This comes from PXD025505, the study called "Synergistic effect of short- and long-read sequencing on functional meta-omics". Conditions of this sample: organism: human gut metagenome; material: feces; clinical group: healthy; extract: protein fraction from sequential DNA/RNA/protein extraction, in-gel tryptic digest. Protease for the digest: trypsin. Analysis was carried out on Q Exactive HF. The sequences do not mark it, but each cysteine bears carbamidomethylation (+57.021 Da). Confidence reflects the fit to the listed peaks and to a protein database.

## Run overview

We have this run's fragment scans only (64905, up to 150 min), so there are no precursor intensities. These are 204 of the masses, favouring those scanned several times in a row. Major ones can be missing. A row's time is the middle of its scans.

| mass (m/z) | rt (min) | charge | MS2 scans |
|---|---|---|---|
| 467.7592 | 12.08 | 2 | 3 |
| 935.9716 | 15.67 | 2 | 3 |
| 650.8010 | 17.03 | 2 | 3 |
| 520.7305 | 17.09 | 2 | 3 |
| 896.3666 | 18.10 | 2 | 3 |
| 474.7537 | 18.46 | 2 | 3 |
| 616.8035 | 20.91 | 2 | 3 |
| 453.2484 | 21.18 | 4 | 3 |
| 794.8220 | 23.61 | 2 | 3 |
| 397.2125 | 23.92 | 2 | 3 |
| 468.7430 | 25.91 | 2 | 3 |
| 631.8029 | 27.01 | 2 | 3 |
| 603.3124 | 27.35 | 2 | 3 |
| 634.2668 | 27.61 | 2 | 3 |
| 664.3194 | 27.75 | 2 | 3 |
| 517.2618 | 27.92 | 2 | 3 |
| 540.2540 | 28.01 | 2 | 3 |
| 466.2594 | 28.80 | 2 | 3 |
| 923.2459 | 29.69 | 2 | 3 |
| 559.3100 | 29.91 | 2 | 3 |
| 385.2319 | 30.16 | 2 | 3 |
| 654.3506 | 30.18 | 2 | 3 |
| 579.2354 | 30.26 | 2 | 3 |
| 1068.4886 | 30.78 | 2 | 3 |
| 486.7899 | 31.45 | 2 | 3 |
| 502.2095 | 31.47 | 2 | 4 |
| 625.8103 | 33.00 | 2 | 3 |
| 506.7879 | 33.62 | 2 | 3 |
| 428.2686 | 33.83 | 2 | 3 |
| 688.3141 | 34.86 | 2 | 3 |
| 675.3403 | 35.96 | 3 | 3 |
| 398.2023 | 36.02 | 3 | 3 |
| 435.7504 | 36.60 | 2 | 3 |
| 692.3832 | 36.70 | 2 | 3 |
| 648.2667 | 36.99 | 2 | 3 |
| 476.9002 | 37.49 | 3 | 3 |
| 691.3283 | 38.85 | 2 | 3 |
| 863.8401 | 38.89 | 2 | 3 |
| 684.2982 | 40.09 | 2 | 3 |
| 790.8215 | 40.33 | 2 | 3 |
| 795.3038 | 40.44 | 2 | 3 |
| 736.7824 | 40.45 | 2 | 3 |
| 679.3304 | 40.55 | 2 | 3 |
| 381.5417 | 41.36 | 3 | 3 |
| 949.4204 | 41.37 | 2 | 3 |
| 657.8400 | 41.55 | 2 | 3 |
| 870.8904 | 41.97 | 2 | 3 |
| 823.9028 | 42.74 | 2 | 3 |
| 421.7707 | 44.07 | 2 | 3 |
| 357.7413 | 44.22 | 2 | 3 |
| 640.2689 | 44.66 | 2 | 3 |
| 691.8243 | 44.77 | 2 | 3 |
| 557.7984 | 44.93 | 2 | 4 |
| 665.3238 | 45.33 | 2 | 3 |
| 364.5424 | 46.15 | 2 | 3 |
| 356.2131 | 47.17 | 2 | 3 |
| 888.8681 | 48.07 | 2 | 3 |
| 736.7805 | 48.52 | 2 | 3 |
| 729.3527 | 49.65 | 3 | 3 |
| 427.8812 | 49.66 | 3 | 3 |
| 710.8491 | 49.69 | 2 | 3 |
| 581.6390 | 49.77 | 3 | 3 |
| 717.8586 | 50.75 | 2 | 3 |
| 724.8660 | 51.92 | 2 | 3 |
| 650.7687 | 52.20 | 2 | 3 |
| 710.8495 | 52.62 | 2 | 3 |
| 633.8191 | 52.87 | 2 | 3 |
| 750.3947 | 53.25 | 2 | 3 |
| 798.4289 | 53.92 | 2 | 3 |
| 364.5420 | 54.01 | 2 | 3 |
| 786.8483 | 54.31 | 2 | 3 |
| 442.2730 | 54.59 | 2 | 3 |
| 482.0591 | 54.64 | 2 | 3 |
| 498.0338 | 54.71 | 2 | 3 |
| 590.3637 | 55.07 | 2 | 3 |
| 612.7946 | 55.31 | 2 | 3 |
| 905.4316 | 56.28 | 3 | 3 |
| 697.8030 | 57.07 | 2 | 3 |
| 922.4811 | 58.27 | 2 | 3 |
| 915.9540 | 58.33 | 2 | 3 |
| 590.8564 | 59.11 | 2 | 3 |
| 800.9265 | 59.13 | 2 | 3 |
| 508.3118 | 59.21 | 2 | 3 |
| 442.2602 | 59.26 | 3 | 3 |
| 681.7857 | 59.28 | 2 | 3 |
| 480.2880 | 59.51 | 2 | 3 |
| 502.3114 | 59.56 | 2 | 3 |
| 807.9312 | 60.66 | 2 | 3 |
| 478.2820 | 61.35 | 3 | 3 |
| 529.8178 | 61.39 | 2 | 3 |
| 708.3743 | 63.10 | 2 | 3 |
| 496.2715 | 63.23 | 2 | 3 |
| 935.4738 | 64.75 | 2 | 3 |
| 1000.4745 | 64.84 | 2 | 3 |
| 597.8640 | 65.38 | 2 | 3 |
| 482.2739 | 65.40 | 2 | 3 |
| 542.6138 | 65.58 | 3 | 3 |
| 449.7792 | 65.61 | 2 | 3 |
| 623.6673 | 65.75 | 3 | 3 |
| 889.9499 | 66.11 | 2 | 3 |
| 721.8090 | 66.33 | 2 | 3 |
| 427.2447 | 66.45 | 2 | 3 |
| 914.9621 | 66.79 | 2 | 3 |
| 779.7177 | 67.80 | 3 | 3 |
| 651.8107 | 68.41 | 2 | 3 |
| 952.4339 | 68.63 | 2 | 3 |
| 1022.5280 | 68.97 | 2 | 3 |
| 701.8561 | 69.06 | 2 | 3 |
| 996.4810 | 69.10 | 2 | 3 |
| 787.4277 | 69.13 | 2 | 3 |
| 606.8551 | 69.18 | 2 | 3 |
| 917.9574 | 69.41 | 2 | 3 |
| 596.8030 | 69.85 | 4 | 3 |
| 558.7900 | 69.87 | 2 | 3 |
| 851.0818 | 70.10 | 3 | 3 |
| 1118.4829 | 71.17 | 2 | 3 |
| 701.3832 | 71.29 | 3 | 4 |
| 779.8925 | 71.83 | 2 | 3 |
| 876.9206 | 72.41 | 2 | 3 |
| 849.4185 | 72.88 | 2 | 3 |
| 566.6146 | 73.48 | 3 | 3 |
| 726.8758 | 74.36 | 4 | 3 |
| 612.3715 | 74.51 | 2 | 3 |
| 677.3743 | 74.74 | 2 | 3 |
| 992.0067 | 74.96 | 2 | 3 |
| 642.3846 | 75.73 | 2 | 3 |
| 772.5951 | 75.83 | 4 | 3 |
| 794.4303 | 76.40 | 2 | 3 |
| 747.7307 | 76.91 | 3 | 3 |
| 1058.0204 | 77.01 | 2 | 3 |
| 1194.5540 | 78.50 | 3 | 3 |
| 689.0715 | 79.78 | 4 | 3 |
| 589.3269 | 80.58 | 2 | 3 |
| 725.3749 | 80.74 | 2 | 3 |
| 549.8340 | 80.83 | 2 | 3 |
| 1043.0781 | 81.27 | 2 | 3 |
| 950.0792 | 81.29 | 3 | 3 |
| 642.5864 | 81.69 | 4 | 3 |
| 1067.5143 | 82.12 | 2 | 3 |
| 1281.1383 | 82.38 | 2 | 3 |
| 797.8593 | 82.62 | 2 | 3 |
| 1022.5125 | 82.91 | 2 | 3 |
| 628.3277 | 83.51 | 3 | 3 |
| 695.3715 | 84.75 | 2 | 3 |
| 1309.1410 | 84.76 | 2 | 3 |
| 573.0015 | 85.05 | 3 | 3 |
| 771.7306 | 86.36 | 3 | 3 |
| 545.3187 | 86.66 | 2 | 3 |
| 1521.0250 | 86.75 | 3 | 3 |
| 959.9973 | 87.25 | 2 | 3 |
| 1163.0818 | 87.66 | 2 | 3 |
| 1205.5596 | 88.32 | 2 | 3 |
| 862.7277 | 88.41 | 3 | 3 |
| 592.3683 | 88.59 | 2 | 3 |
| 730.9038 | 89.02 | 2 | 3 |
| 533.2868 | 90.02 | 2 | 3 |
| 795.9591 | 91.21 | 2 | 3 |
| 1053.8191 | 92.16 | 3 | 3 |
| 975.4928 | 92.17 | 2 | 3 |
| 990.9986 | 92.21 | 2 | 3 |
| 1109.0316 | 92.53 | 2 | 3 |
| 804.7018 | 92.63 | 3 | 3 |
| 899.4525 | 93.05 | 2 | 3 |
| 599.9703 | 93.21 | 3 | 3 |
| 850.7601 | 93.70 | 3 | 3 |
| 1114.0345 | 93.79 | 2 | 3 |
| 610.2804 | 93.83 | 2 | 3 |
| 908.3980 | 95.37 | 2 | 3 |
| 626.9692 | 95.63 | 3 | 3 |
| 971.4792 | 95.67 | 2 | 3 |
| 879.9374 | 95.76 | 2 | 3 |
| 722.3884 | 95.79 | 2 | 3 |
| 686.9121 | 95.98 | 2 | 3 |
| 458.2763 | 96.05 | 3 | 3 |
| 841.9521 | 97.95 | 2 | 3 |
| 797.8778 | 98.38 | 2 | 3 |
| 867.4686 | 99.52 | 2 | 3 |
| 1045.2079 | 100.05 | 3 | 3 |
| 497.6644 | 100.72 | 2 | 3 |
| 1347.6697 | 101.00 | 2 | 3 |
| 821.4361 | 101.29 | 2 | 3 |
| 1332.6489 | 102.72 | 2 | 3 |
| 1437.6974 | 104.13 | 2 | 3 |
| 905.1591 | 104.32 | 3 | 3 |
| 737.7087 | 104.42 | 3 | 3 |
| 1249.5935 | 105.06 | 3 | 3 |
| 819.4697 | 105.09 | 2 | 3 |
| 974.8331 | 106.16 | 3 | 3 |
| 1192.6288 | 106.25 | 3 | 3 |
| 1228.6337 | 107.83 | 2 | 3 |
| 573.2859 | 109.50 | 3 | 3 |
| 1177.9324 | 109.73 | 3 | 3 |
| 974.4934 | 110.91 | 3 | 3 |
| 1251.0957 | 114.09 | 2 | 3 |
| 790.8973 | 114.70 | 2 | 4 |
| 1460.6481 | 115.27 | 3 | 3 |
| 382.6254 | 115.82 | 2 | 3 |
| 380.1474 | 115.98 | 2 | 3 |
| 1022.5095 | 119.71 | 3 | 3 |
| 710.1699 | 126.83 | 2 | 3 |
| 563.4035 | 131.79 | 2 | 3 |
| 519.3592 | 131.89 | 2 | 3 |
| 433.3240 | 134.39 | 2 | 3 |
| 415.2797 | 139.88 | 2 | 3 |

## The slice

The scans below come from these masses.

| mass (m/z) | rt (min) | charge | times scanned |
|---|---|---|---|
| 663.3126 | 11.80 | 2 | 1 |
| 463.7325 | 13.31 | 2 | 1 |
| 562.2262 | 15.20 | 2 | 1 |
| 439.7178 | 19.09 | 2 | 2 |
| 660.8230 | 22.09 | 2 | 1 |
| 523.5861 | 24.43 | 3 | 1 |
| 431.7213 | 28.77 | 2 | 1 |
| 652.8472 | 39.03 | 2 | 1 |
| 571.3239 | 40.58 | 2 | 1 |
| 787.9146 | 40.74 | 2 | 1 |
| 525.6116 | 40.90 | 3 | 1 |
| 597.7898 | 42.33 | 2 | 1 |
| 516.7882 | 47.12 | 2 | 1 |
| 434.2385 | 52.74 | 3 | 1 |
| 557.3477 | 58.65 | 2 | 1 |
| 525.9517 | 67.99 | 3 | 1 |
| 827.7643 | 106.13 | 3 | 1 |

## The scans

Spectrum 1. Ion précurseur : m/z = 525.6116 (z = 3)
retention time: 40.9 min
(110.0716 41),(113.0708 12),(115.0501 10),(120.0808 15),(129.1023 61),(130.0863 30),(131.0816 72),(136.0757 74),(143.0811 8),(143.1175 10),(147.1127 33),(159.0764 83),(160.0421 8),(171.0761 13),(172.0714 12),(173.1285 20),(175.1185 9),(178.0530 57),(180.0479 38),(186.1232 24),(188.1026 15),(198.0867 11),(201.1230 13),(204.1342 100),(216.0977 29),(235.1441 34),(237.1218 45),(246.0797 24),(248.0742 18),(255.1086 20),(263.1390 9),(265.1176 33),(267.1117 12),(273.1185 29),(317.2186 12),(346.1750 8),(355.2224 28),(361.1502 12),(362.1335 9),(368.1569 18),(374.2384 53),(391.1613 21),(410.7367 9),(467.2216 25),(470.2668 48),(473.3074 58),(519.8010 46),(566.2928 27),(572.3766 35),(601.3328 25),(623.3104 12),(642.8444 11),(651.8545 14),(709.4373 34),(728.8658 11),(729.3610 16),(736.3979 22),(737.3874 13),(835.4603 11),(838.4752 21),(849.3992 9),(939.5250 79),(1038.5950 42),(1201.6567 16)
Ions assigned:
ion	m/z
imm. H	110.0716
y1-H2O+	129.1023
y1-NH3+	130.0863
a2+	131.0816
imm. Y	136.0757
y1+	147.1127
b2+	159.0764
int GN	172.0714
int VT-CO	173.1285
y2-H2O+	186.1232
int NT-CO	188.1026
int NT-H2O	198.0867
int VT	201.1230
y2+	204.1342
int NT	216.0977
int YV-CO	235.1441
int TY-CO	237.1218
b3-H2O+	255.1086
int YV	263.1390
int TY	265.1176
b3+	273.1185
y3+	317.2186
y7++	355.2224
int TEH	368.1569
y4+	374.2384
y8-H2O++	410.7367
int VTEH	467.2216
y9++	470.2668
y5+	473.3074
y10++	519.8010
y6+	572.3766
y11++	601.3328
y12-H2O++	642.8444
y12++	651.8545
y7+	709.4373
y14++	737.3874
y8+	838.4752
y9+	939.5250
y10+	1038.5950
y11+	1201.6567
Rank 1: TGNTYVTEHVVGIGK
Confidence: 99%

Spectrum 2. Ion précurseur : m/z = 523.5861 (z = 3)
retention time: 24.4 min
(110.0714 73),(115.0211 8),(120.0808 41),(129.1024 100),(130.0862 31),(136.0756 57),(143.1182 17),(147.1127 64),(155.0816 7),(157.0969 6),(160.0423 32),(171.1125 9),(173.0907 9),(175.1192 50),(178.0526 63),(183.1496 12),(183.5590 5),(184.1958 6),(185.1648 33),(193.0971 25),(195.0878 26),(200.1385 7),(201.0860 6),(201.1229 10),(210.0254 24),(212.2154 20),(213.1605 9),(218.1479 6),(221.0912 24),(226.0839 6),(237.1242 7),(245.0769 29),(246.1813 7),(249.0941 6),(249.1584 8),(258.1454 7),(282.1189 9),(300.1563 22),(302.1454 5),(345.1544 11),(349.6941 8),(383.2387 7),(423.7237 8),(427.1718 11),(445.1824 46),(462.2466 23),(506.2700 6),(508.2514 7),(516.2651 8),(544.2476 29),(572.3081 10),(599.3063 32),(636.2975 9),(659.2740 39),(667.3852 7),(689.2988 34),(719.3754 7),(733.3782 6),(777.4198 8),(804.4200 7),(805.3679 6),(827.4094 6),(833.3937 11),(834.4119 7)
Ions assigned:
ion	m/z
imm. H	110.0714
y1-H2O+	129.1024
y1-NH3+	130.0862
imm. Y	136.0756
y1+	147.1127
b2+	195.0878
y2+	246.1813
b3+	282.1189
y3+	383.2387
b4-H2O+	427.1718
b4+	445.1824
b5+	544.2476
b6+	659.2740
y6+	667.3852
Rank 1: HGSYVDENGNLHVK
Confidence: 99%

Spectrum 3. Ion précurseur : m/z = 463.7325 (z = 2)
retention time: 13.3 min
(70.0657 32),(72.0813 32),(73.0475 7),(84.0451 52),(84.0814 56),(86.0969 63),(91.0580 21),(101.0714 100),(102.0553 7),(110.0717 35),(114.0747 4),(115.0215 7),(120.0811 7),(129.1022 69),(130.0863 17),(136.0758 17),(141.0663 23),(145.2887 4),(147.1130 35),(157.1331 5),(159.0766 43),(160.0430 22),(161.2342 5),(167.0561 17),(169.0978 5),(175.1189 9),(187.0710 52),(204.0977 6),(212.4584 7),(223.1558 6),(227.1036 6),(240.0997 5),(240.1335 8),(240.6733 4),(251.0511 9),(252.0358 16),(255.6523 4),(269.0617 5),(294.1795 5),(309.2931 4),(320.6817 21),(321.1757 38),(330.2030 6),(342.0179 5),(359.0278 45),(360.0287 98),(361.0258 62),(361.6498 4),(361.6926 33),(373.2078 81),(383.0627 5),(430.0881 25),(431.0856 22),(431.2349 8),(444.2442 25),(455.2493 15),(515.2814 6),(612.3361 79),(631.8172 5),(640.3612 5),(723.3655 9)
Ions assigned:
ion	m/z
imm. P	70.0657
imm. E-H2O	84.0451
imm. K-NH3	84.0814
imm. Q	101.0714
imm. E	102.0553
y1-H2O+	129.1022
y1-NH3+	130.0863
y1+	147.1130
a2+	159.0766
b2+	187.0710
int PAA	240.1335
y7-H2O++	361.6926
y3+	373.2078
y4+	444.2442
y5+	515.2814
y6+	612.3361
y7-NH3+	723.3655
Rank 1: GEQPAAPEK
Confidence: 99%

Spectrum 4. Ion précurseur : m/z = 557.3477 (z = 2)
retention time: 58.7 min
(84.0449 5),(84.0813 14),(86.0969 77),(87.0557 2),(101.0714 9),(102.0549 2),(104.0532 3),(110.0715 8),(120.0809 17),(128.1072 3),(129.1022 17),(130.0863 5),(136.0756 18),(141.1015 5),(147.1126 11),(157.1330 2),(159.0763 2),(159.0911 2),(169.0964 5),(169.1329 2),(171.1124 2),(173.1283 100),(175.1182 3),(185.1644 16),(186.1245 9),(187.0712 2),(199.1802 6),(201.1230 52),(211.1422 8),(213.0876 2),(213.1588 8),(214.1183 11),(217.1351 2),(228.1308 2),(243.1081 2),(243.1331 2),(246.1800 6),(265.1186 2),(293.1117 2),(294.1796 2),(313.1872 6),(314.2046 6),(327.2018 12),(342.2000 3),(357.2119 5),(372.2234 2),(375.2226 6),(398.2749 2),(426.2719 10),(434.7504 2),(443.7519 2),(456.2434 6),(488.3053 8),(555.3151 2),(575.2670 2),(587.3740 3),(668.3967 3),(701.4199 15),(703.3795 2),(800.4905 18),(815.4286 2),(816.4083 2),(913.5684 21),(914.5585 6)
Ions assigned:
ion	m/z
imm. E-H2O	84.0449
imm. K-NH3	84.0813
imm. L/I	86.0969
imm. N	87.0557
imm. E	102.0549
y1-H2O+	129.1022
y1-NH3+	130.0863
y1+	147.1126
a2+	173.1283
int VI-CO	185.1644
int VN-CO	186.1245
b2+	201.1230
int VI	213.1588
int VN	214.1183
int IE	243.1331
y2+	246.1800
int VNV	313.1872
b3+	314.2046
int IVN	327.2018
int VIE	342.2000
y3-H2O+	357.2119
y3+	375.2226
int VIVN	426.2719
int NVIE	456.2434
y4+	488.3053
y5+	587.3740
y6+	701.4199
y7+	800.4905
y8+	913.5684
Rank 1: TVIVNVIEVK
Confidence: 99%

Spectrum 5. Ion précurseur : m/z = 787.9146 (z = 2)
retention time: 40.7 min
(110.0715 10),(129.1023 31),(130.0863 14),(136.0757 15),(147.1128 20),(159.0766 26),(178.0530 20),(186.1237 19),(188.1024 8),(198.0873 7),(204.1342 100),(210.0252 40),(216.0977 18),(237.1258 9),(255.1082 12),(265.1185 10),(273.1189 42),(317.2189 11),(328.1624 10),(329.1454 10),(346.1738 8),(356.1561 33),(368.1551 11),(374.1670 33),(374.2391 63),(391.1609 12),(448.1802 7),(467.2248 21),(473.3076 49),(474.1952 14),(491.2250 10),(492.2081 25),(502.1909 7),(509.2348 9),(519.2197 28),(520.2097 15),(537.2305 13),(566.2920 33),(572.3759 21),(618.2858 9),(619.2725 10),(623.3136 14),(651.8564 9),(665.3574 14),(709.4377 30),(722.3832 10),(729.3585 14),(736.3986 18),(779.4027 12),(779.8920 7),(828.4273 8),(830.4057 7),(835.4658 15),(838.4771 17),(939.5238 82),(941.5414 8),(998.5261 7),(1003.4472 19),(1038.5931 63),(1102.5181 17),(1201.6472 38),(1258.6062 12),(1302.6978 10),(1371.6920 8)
The same neutral mass as scan 1, in a different charge state and at about the same time. Recurring here: that scan's y5+, y6+, y7+, y8+, y9+, y10+, y11+ and y12++.
Ions assigned:
ion	m/z
imm. H	110.0715
y1-H2O+	129.1023
y1-NH3+	130.0863
imm. Y	136.0757
y1+	147.1128
b2+	159.0766
y2-H2O+	186.1237
int NT-CO	188.1024
int NT-H2O	198.0873
y2+	204.1342
int NT	216.0977
b3-H2O+	255.1082
int TY	265.1185
b3+	273.1189
y3+	317.2189
a4+	346.1738
b4-H2O+	356.1561
int TEH	368.1551
b4+	374.1670
y4+	374.2391
int VTEH	467.2248
y5+	473.3076
a5+	509.2348
b5-H2O+	519.2197
b5+	537.2305
y6+	572.3759
b6-H2O+	618.2858
b6-NH3+	619.2725
y12++	651.8564
y7+	709.4377
parent-NH3++	779.4027
y8+	838.4771
y9+	939.5238
b9+	1003.4472
y10+	1038.5931
b10+	1102.5181
y11+	1201.6472
b12+	1258.6062
y12+	1302.6978
b13+	1371.6920
Rank 1: TGNTYVTEHVVGIGK
Confidence: 99%

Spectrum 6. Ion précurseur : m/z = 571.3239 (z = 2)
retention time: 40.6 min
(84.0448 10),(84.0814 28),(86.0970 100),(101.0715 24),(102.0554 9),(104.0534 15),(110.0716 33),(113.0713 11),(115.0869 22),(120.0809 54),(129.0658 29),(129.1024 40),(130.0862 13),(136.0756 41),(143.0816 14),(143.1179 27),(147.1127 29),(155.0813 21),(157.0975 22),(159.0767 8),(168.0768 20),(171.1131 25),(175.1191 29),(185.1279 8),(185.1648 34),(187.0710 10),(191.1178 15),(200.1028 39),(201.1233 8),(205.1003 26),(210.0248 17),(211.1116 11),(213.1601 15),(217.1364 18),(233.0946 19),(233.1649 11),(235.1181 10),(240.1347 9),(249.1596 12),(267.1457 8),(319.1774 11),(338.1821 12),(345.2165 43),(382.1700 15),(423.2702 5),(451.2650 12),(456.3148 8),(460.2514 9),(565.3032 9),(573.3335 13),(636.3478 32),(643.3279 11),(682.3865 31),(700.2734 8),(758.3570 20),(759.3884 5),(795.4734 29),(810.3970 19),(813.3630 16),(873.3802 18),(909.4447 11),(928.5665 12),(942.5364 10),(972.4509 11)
Ions assigned:
ion	m/z
imm. K-NH3	84.0814
imm. L/I	86.0970
a2+	101.0715
imm. H	110.0716
imm. F	120.0809
b2+	129.0658
y1-H2O+	129.1024
y1-NH3+	130.0862
y1+	147.1127
b3+	200.1028
int SLH	338.1821
y3+	345.2165
int LSLH	451.2650
b5+	460.2514
y6+	682.3865
y7+	795.4734
y8+	942.5364
Rank 1: GAAFLSLHPTK
Confidence: 99%

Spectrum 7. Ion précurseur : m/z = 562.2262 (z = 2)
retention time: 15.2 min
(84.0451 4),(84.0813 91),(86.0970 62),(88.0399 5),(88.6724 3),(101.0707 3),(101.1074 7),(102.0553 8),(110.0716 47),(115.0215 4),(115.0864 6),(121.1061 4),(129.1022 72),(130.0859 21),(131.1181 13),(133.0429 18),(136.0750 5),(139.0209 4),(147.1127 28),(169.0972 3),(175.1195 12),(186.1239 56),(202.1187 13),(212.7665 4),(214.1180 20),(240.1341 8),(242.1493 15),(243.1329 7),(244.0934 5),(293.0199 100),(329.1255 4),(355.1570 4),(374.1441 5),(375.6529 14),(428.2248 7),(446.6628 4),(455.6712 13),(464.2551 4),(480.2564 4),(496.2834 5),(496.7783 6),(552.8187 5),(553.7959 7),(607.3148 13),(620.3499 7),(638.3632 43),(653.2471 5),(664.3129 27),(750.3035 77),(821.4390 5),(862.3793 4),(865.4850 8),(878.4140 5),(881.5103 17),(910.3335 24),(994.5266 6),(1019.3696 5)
Ions assigned:
ion	m/z
imm. C(cam)	133.0429
y1+	175.1195
a2+	186.1239
b2+	214.1180
int CPA	329.1255
b3+	374.1441
y6++	375.6529
y7-H2O++	446.6628
y7++	455.6712
y5+	653.2471
y6+	750.3035
y7+	910.3335
Rank 1: NVCPACSCR
Confidence: 98%

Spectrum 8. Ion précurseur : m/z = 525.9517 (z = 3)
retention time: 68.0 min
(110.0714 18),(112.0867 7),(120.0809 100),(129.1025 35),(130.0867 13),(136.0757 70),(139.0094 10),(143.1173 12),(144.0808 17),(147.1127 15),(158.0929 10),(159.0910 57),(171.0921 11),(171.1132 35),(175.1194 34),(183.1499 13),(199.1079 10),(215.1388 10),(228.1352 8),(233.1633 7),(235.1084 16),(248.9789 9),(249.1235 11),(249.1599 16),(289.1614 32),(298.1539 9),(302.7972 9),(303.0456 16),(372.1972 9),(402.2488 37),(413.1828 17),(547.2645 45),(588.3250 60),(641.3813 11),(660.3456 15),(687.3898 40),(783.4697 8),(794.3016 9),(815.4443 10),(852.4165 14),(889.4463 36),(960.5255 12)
Ions assigned:
ion	m/z
imm. R-NH3	112.0867
imm. F	120.0809
int LG-CO	143.1173
b2-NH3++	144.0808
y1-NH3+	158.0929
imm. W	159.0910
int LG	171.1132
y1+	175.1194
int IT	215.1388
int NI	228.1352
y3+	289.1614
b6-H2O++	372.1972
y4+	402.2488
b4+	547.2645
y5+	588.3250
b5+	660.3456
y6+	687.3898
y7+	815.4443
b7+	889.4463
Rank 1: RFENITQVWLGGR
Confidence: 99%

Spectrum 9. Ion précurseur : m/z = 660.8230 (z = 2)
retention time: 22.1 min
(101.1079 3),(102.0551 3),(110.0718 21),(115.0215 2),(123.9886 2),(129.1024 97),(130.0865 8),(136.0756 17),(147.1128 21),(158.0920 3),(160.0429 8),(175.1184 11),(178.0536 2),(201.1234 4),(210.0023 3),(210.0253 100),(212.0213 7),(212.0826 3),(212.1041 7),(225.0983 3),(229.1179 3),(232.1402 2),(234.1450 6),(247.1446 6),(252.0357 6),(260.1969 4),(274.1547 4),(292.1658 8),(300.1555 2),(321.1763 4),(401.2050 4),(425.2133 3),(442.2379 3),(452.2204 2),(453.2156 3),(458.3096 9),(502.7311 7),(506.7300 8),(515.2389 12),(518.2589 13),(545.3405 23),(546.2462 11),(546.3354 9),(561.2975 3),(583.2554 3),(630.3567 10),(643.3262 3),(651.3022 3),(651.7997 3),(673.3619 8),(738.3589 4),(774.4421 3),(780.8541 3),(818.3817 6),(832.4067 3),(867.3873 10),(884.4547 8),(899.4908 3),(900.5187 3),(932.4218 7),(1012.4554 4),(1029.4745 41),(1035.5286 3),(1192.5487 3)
Ions assigned:
ion	m/z
a1+	101.1079
imm. E	102.0551
y1-H2O+	129.1024
y1-NH3+	130.0865
imm. Y	136.0756
y1+	147.1128
b2-H2O+	274.1547
b2+	292.1658
y8-NH3++	506.7300
y8++	515.2389
y4+	518.2589
y6+	818.3817
y7+	932.4218
y8-NH3+	1012.4554
y8+	1029.4745
y9+	1192.5487
Rank 1: KYPNWNNQEK
Confidence: 99%

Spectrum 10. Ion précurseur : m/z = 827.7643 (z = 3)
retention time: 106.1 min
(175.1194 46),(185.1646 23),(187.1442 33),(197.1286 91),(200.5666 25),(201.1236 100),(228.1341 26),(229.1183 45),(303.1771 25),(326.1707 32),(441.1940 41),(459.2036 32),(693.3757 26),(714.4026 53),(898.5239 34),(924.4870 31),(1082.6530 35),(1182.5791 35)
Ions assigned:
ion	m/z
a2+	201.1236
b2+	229.1183
b3+	326.1707
b9+	924.4870
y9+	1182.5791
Rank 1: DIPVLTGDLLNFEEVWSNYKK isolated at M+1
Confidence: 60%
Not ruled out: another sequence or form 40%

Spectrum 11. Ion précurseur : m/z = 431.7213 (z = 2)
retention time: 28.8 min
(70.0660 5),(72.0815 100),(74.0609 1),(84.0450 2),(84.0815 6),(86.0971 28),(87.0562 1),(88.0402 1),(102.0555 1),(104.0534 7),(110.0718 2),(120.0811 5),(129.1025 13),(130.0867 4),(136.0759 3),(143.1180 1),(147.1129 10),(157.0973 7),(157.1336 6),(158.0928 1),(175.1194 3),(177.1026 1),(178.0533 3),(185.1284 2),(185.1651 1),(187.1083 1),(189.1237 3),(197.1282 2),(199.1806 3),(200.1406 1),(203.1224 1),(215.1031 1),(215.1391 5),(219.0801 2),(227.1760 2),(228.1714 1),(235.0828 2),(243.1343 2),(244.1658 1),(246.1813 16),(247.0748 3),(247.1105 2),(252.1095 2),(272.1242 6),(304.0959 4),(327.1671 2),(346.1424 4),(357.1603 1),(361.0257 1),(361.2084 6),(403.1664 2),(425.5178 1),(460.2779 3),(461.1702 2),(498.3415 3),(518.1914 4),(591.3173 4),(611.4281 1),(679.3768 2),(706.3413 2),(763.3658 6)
Ions assigned:
ion	m/z
imm. V	72.0815
imm. K-NH3	84.0815
imm. D	88.0402
imm. M	104.0534
a2+	129.1025
y1-NH3+	130.0867
y1+	147.1129
b2+	157.0973
int VD-CO	187.1083
int VD	215.1031
int DM-CO	219.0801
y2-H2O+	228.1714
y2+	246.1813
int DM	247.0748
b3+	272.1242
int GDM	304.0959
int DMV	346.1424
y3+	361.2084
b4+	403.1664
y4+	460.2779
int DMVD	461.1702
y5+	591.3173
y6+	706.3413
y7+	763.3658
Rank 1: VGDMVDVK
Confidence: 99%

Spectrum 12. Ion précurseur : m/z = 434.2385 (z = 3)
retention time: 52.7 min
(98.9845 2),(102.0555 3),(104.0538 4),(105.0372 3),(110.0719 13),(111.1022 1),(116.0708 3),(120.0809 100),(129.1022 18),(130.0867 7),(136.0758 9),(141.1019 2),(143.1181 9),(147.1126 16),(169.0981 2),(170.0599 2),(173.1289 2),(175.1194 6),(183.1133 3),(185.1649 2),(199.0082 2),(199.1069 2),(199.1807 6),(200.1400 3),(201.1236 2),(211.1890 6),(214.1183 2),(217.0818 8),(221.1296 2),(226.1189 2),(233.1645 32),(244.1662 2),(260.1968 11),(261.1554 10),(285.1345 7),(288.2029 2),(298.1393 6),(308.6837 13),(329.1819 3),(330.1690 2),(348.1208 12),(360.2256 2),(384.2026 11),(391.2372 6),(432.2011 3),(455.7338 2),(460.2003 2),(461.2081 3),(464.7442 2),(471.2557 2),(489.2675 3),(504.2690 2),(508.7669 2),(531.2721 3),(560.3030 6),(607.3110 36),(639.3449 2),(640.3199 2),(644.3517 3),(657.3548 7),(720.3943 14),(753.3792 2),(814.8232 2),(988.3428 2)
Ions assigned:
ion	m/z
imm. E	102.0555
imm. H	110.0719
imm. F	120.0809
y1-H2O+	129.1022
y1-NH3+	130.0867
int PA-CO	141.1019
y1+	147.1126
int PA	169.0981
int VN	214.1183
y2+	261.1554
int FH	285.1345
int PAE	298.1393
y6++	329.1819
y3+	360.2256
b3+	384.2026
int FHF	432.2011
y4-H2O+	471.2557
y4+	489.2675
b4+	531.2721
y5+	560.3030
y6-H2O+	639.3449
b5+	644.3517
y6+	657.3548
Rank 1: VFHFLPAEVNK
Confidence: 99%

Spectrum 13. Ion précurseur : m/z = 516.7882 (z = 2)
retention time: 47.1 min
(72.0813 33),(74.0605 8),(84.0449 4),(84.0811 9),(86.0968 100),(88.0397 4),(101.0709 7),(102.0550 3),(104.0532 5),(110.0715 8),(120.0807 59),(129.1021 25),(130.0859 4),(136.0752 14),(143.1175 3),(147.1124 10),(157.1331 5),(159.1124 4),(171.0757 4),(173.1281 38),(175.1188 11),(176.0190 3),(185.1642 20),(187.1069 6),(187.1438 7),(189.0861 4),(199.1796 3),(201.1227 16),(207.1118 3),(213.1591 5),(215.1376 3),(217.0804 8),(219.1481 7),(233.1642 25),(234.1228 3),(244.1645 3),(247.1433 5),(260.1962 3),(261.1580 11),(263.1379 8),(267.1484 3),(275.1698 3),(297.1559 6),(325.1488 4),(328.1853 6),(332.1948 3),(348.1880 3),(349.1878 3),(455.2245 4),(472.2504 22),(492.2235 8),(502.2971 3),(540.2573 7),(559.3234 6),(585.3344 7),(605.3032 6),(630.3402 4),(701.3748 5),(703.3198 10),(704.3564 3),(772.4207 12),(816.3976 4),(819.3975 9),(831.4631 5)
Ions assigned:
ion	m/z
imm. E-H2O	84.0449
imm. K-NH3	84.0811
imm. L/I	86.0968
imm. E	102.0550
imm. F	120.0807
y1-H2O+	129.1021
y1-NH3+	130.0859
y1+	147.1124
a2+	233.1642
b2+	261.1580
b3+	332.1948
y6+	630.3402
y7+	701.3748
y8+	772.4207
Rank 1: FLAALPEGSK
Confidence: 90%

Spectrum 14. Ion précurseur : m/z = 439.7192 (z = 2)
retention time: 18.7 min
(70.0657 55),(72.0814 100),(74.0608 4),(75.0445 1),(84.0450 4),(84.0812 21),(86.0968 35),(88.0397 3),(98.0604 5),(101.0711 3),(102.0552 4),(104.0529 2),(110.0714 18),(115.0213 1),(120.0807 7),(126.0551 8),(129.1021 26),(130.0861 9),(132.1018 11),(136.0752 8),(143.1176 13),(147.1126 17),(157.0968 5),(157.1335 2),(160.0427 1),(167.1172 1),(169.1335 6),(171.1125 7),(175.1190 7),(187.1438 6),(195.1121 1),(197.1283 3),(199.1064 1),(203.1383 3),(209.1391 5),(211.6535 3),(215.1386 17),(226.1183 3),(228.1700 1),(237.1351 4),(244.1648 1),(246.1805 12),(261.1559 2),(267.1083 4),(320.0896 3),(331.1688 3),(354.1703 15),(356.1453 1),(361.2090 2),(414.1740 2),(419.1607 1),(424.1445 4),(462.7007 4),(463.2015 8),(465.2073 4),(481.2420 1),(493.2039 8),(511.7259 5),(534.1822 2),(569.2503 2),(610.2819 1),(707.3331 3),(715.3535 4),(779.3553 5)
Relative to scan 11, the neutral mass is about 16.00 Da heavier. The peaks in common include that scan's b2+, y1+, y2+ and y3+. Shifted by that mass: that scan's b4+ to 419.1607, y7+ to 779.3553.
Ions assigned:
ion	m/z
imm. V	72.0814
imm. K-NH3	84.0812
imm. D	88.0397
imm. M	104.0529
a2+	129.1021
y1-NH3+	130.0861
y1+	147.1126
b2+	157.0968
y2-H2O+	228.1700
y2+	246.1805
int GDM(ox)	320.0896
y3+	361.2090
b4+	419.1607
y7+	779.3553
Rank 1: VGDM(ox)VDVK
Confidence: 90%

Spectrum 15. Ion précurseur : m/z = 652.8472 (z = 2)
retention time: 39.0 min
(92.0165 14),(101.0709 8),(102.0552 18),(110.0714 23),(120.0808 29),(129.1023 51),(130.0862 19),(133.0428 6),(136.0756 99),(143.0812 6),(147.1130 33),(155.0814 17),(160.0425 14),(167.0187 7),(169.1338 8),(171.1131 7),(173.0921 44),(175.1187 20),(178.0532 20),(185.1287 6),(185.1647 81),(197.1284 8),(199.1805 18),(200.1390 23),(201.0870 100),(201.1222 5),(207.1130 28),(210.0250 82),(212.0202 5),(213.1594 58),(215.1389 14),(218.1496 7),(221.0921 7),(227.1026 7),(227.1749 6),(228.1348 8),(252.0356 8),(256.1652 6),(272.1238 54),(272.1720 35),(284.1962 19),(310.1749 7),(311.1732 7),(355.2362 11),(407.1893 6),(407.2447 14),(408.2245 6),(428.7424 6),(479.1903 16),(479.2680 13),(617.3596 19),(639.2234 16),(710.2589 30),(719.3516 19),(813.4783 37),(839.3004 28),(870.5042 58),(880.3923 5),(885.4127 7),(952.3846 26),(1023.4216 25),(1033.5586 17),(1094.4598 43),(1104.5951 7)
Ions assigned:
ion	m/z
imm. Q	101.0709
imm. E	102.0552
y1-H2O+	129.1023
y1-NH3+	130.0862
imm. Y	136.0756
y1+	147.1130
a2+	173.0921
y2-H2O+	200.1390
b2+	201.0870
y2-NH3+	201.1222
y2+	218.1496
b3+	272.1238
y8++	407.2447
y6+	617.3596
y8+	813.4783
y9+	870.5042
y10+	1033.5586
y11+	1104.5951
Rank 1: AEAYGPVTQGIAK
Confidence: 99%

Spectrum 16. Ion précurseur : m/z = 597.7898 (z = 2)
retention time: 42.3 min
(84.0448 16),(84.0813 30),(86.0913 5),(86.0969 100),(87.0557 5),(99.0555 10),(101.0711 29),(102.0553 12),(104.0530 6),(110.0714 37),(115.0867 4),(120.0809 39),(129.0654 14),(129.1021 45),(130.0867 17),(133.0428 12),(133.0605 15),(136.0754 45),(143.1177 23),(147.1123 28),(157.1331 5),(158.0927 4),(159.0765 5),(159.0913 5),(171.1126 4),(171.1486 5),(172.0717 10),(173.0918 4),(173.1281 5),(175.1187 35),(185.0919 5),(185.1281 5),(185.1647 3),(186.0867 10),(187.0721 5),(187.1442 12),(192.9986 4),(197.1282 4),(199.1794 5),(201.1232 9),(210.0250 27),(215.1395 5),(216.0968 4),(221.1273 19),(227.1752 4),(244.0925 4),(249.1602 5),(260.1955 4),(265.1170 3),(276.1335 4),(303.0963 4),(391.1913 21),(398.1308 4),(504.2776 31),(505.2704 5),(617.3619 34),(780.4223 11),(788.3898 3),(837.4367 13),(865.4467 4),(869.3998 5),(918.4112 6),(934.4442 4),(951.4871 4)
Ions assigned:
ion	m/z
imm. L/I	86.0969
imm. N	87.0557
a2+	101.0711
b2+	129.0654
imm. Y	136.0754
y1-NH3+	158.0927
int AD-CO	159.0765
int NG	172.0717
y1+	175.1187
int AD	187.0721
int LT-CO	187.1442
int LT-H2O	197.1282
int LL-CO	199.1794
int LT	215.1395
a3+	216.0968
int LL	227.1752
b3+	244.0925
y3+	391.1913
b5-NH3+	398.1308
y4+	504.2776
y5+	617.3619
y6+	780.4223
y7+	837.4367
y8+	951.4871
Rank 1: GADNGYLLTDR
Confidence: 99%

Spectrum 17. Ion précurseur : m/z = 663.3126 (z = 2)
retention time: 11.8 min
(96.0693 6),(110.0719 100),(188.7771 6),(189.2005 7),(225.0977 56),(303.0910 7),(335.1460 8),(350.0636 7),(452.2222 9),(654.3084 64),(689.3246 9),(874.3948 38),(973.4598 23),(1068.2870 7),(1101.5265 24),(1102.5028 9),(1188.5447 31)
Ions assigned: none made
Rank 1: unassigned

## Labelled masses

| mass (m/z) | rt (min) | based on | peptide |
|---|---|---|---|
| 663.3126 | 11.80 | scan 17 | not assigned |
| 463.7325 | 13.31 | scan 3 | GEQPAAPEK |
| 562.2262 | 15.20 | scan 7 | NVCPACSCR |
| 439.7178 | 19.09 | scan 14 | VGDM(ox)VDVK |
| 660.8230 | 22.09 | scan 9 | KYPNWNNQEK |
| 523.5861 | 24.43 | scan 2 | HGSYVDENGNLHVK |
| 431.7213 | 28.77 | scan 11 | VGDMVDVK |
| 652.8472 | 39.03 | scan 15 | AEAYGPVTQGIAK |
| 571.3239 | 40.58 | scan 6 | GAAFLSLHPTK |
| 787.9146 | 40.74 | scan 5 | TGNTYVTEHVVGIGK |
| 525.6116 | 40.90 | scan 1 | TGNTYVTEHVVGIGK |
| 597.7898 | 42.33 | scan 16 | GADNGYLLTDR |
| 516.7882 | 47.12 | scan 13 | FLAALPEGSK |
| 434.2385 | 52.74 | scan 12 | VFHFLPAEVNK |
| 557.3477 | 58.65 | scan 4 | TVIVNVIEVK |
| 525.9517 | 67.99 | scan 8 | RFENITQVWLGGR |
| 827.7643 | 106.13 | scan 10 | DIPVLTGDLLNFEEVWSNYKK isolated at M+1 (uncertain) |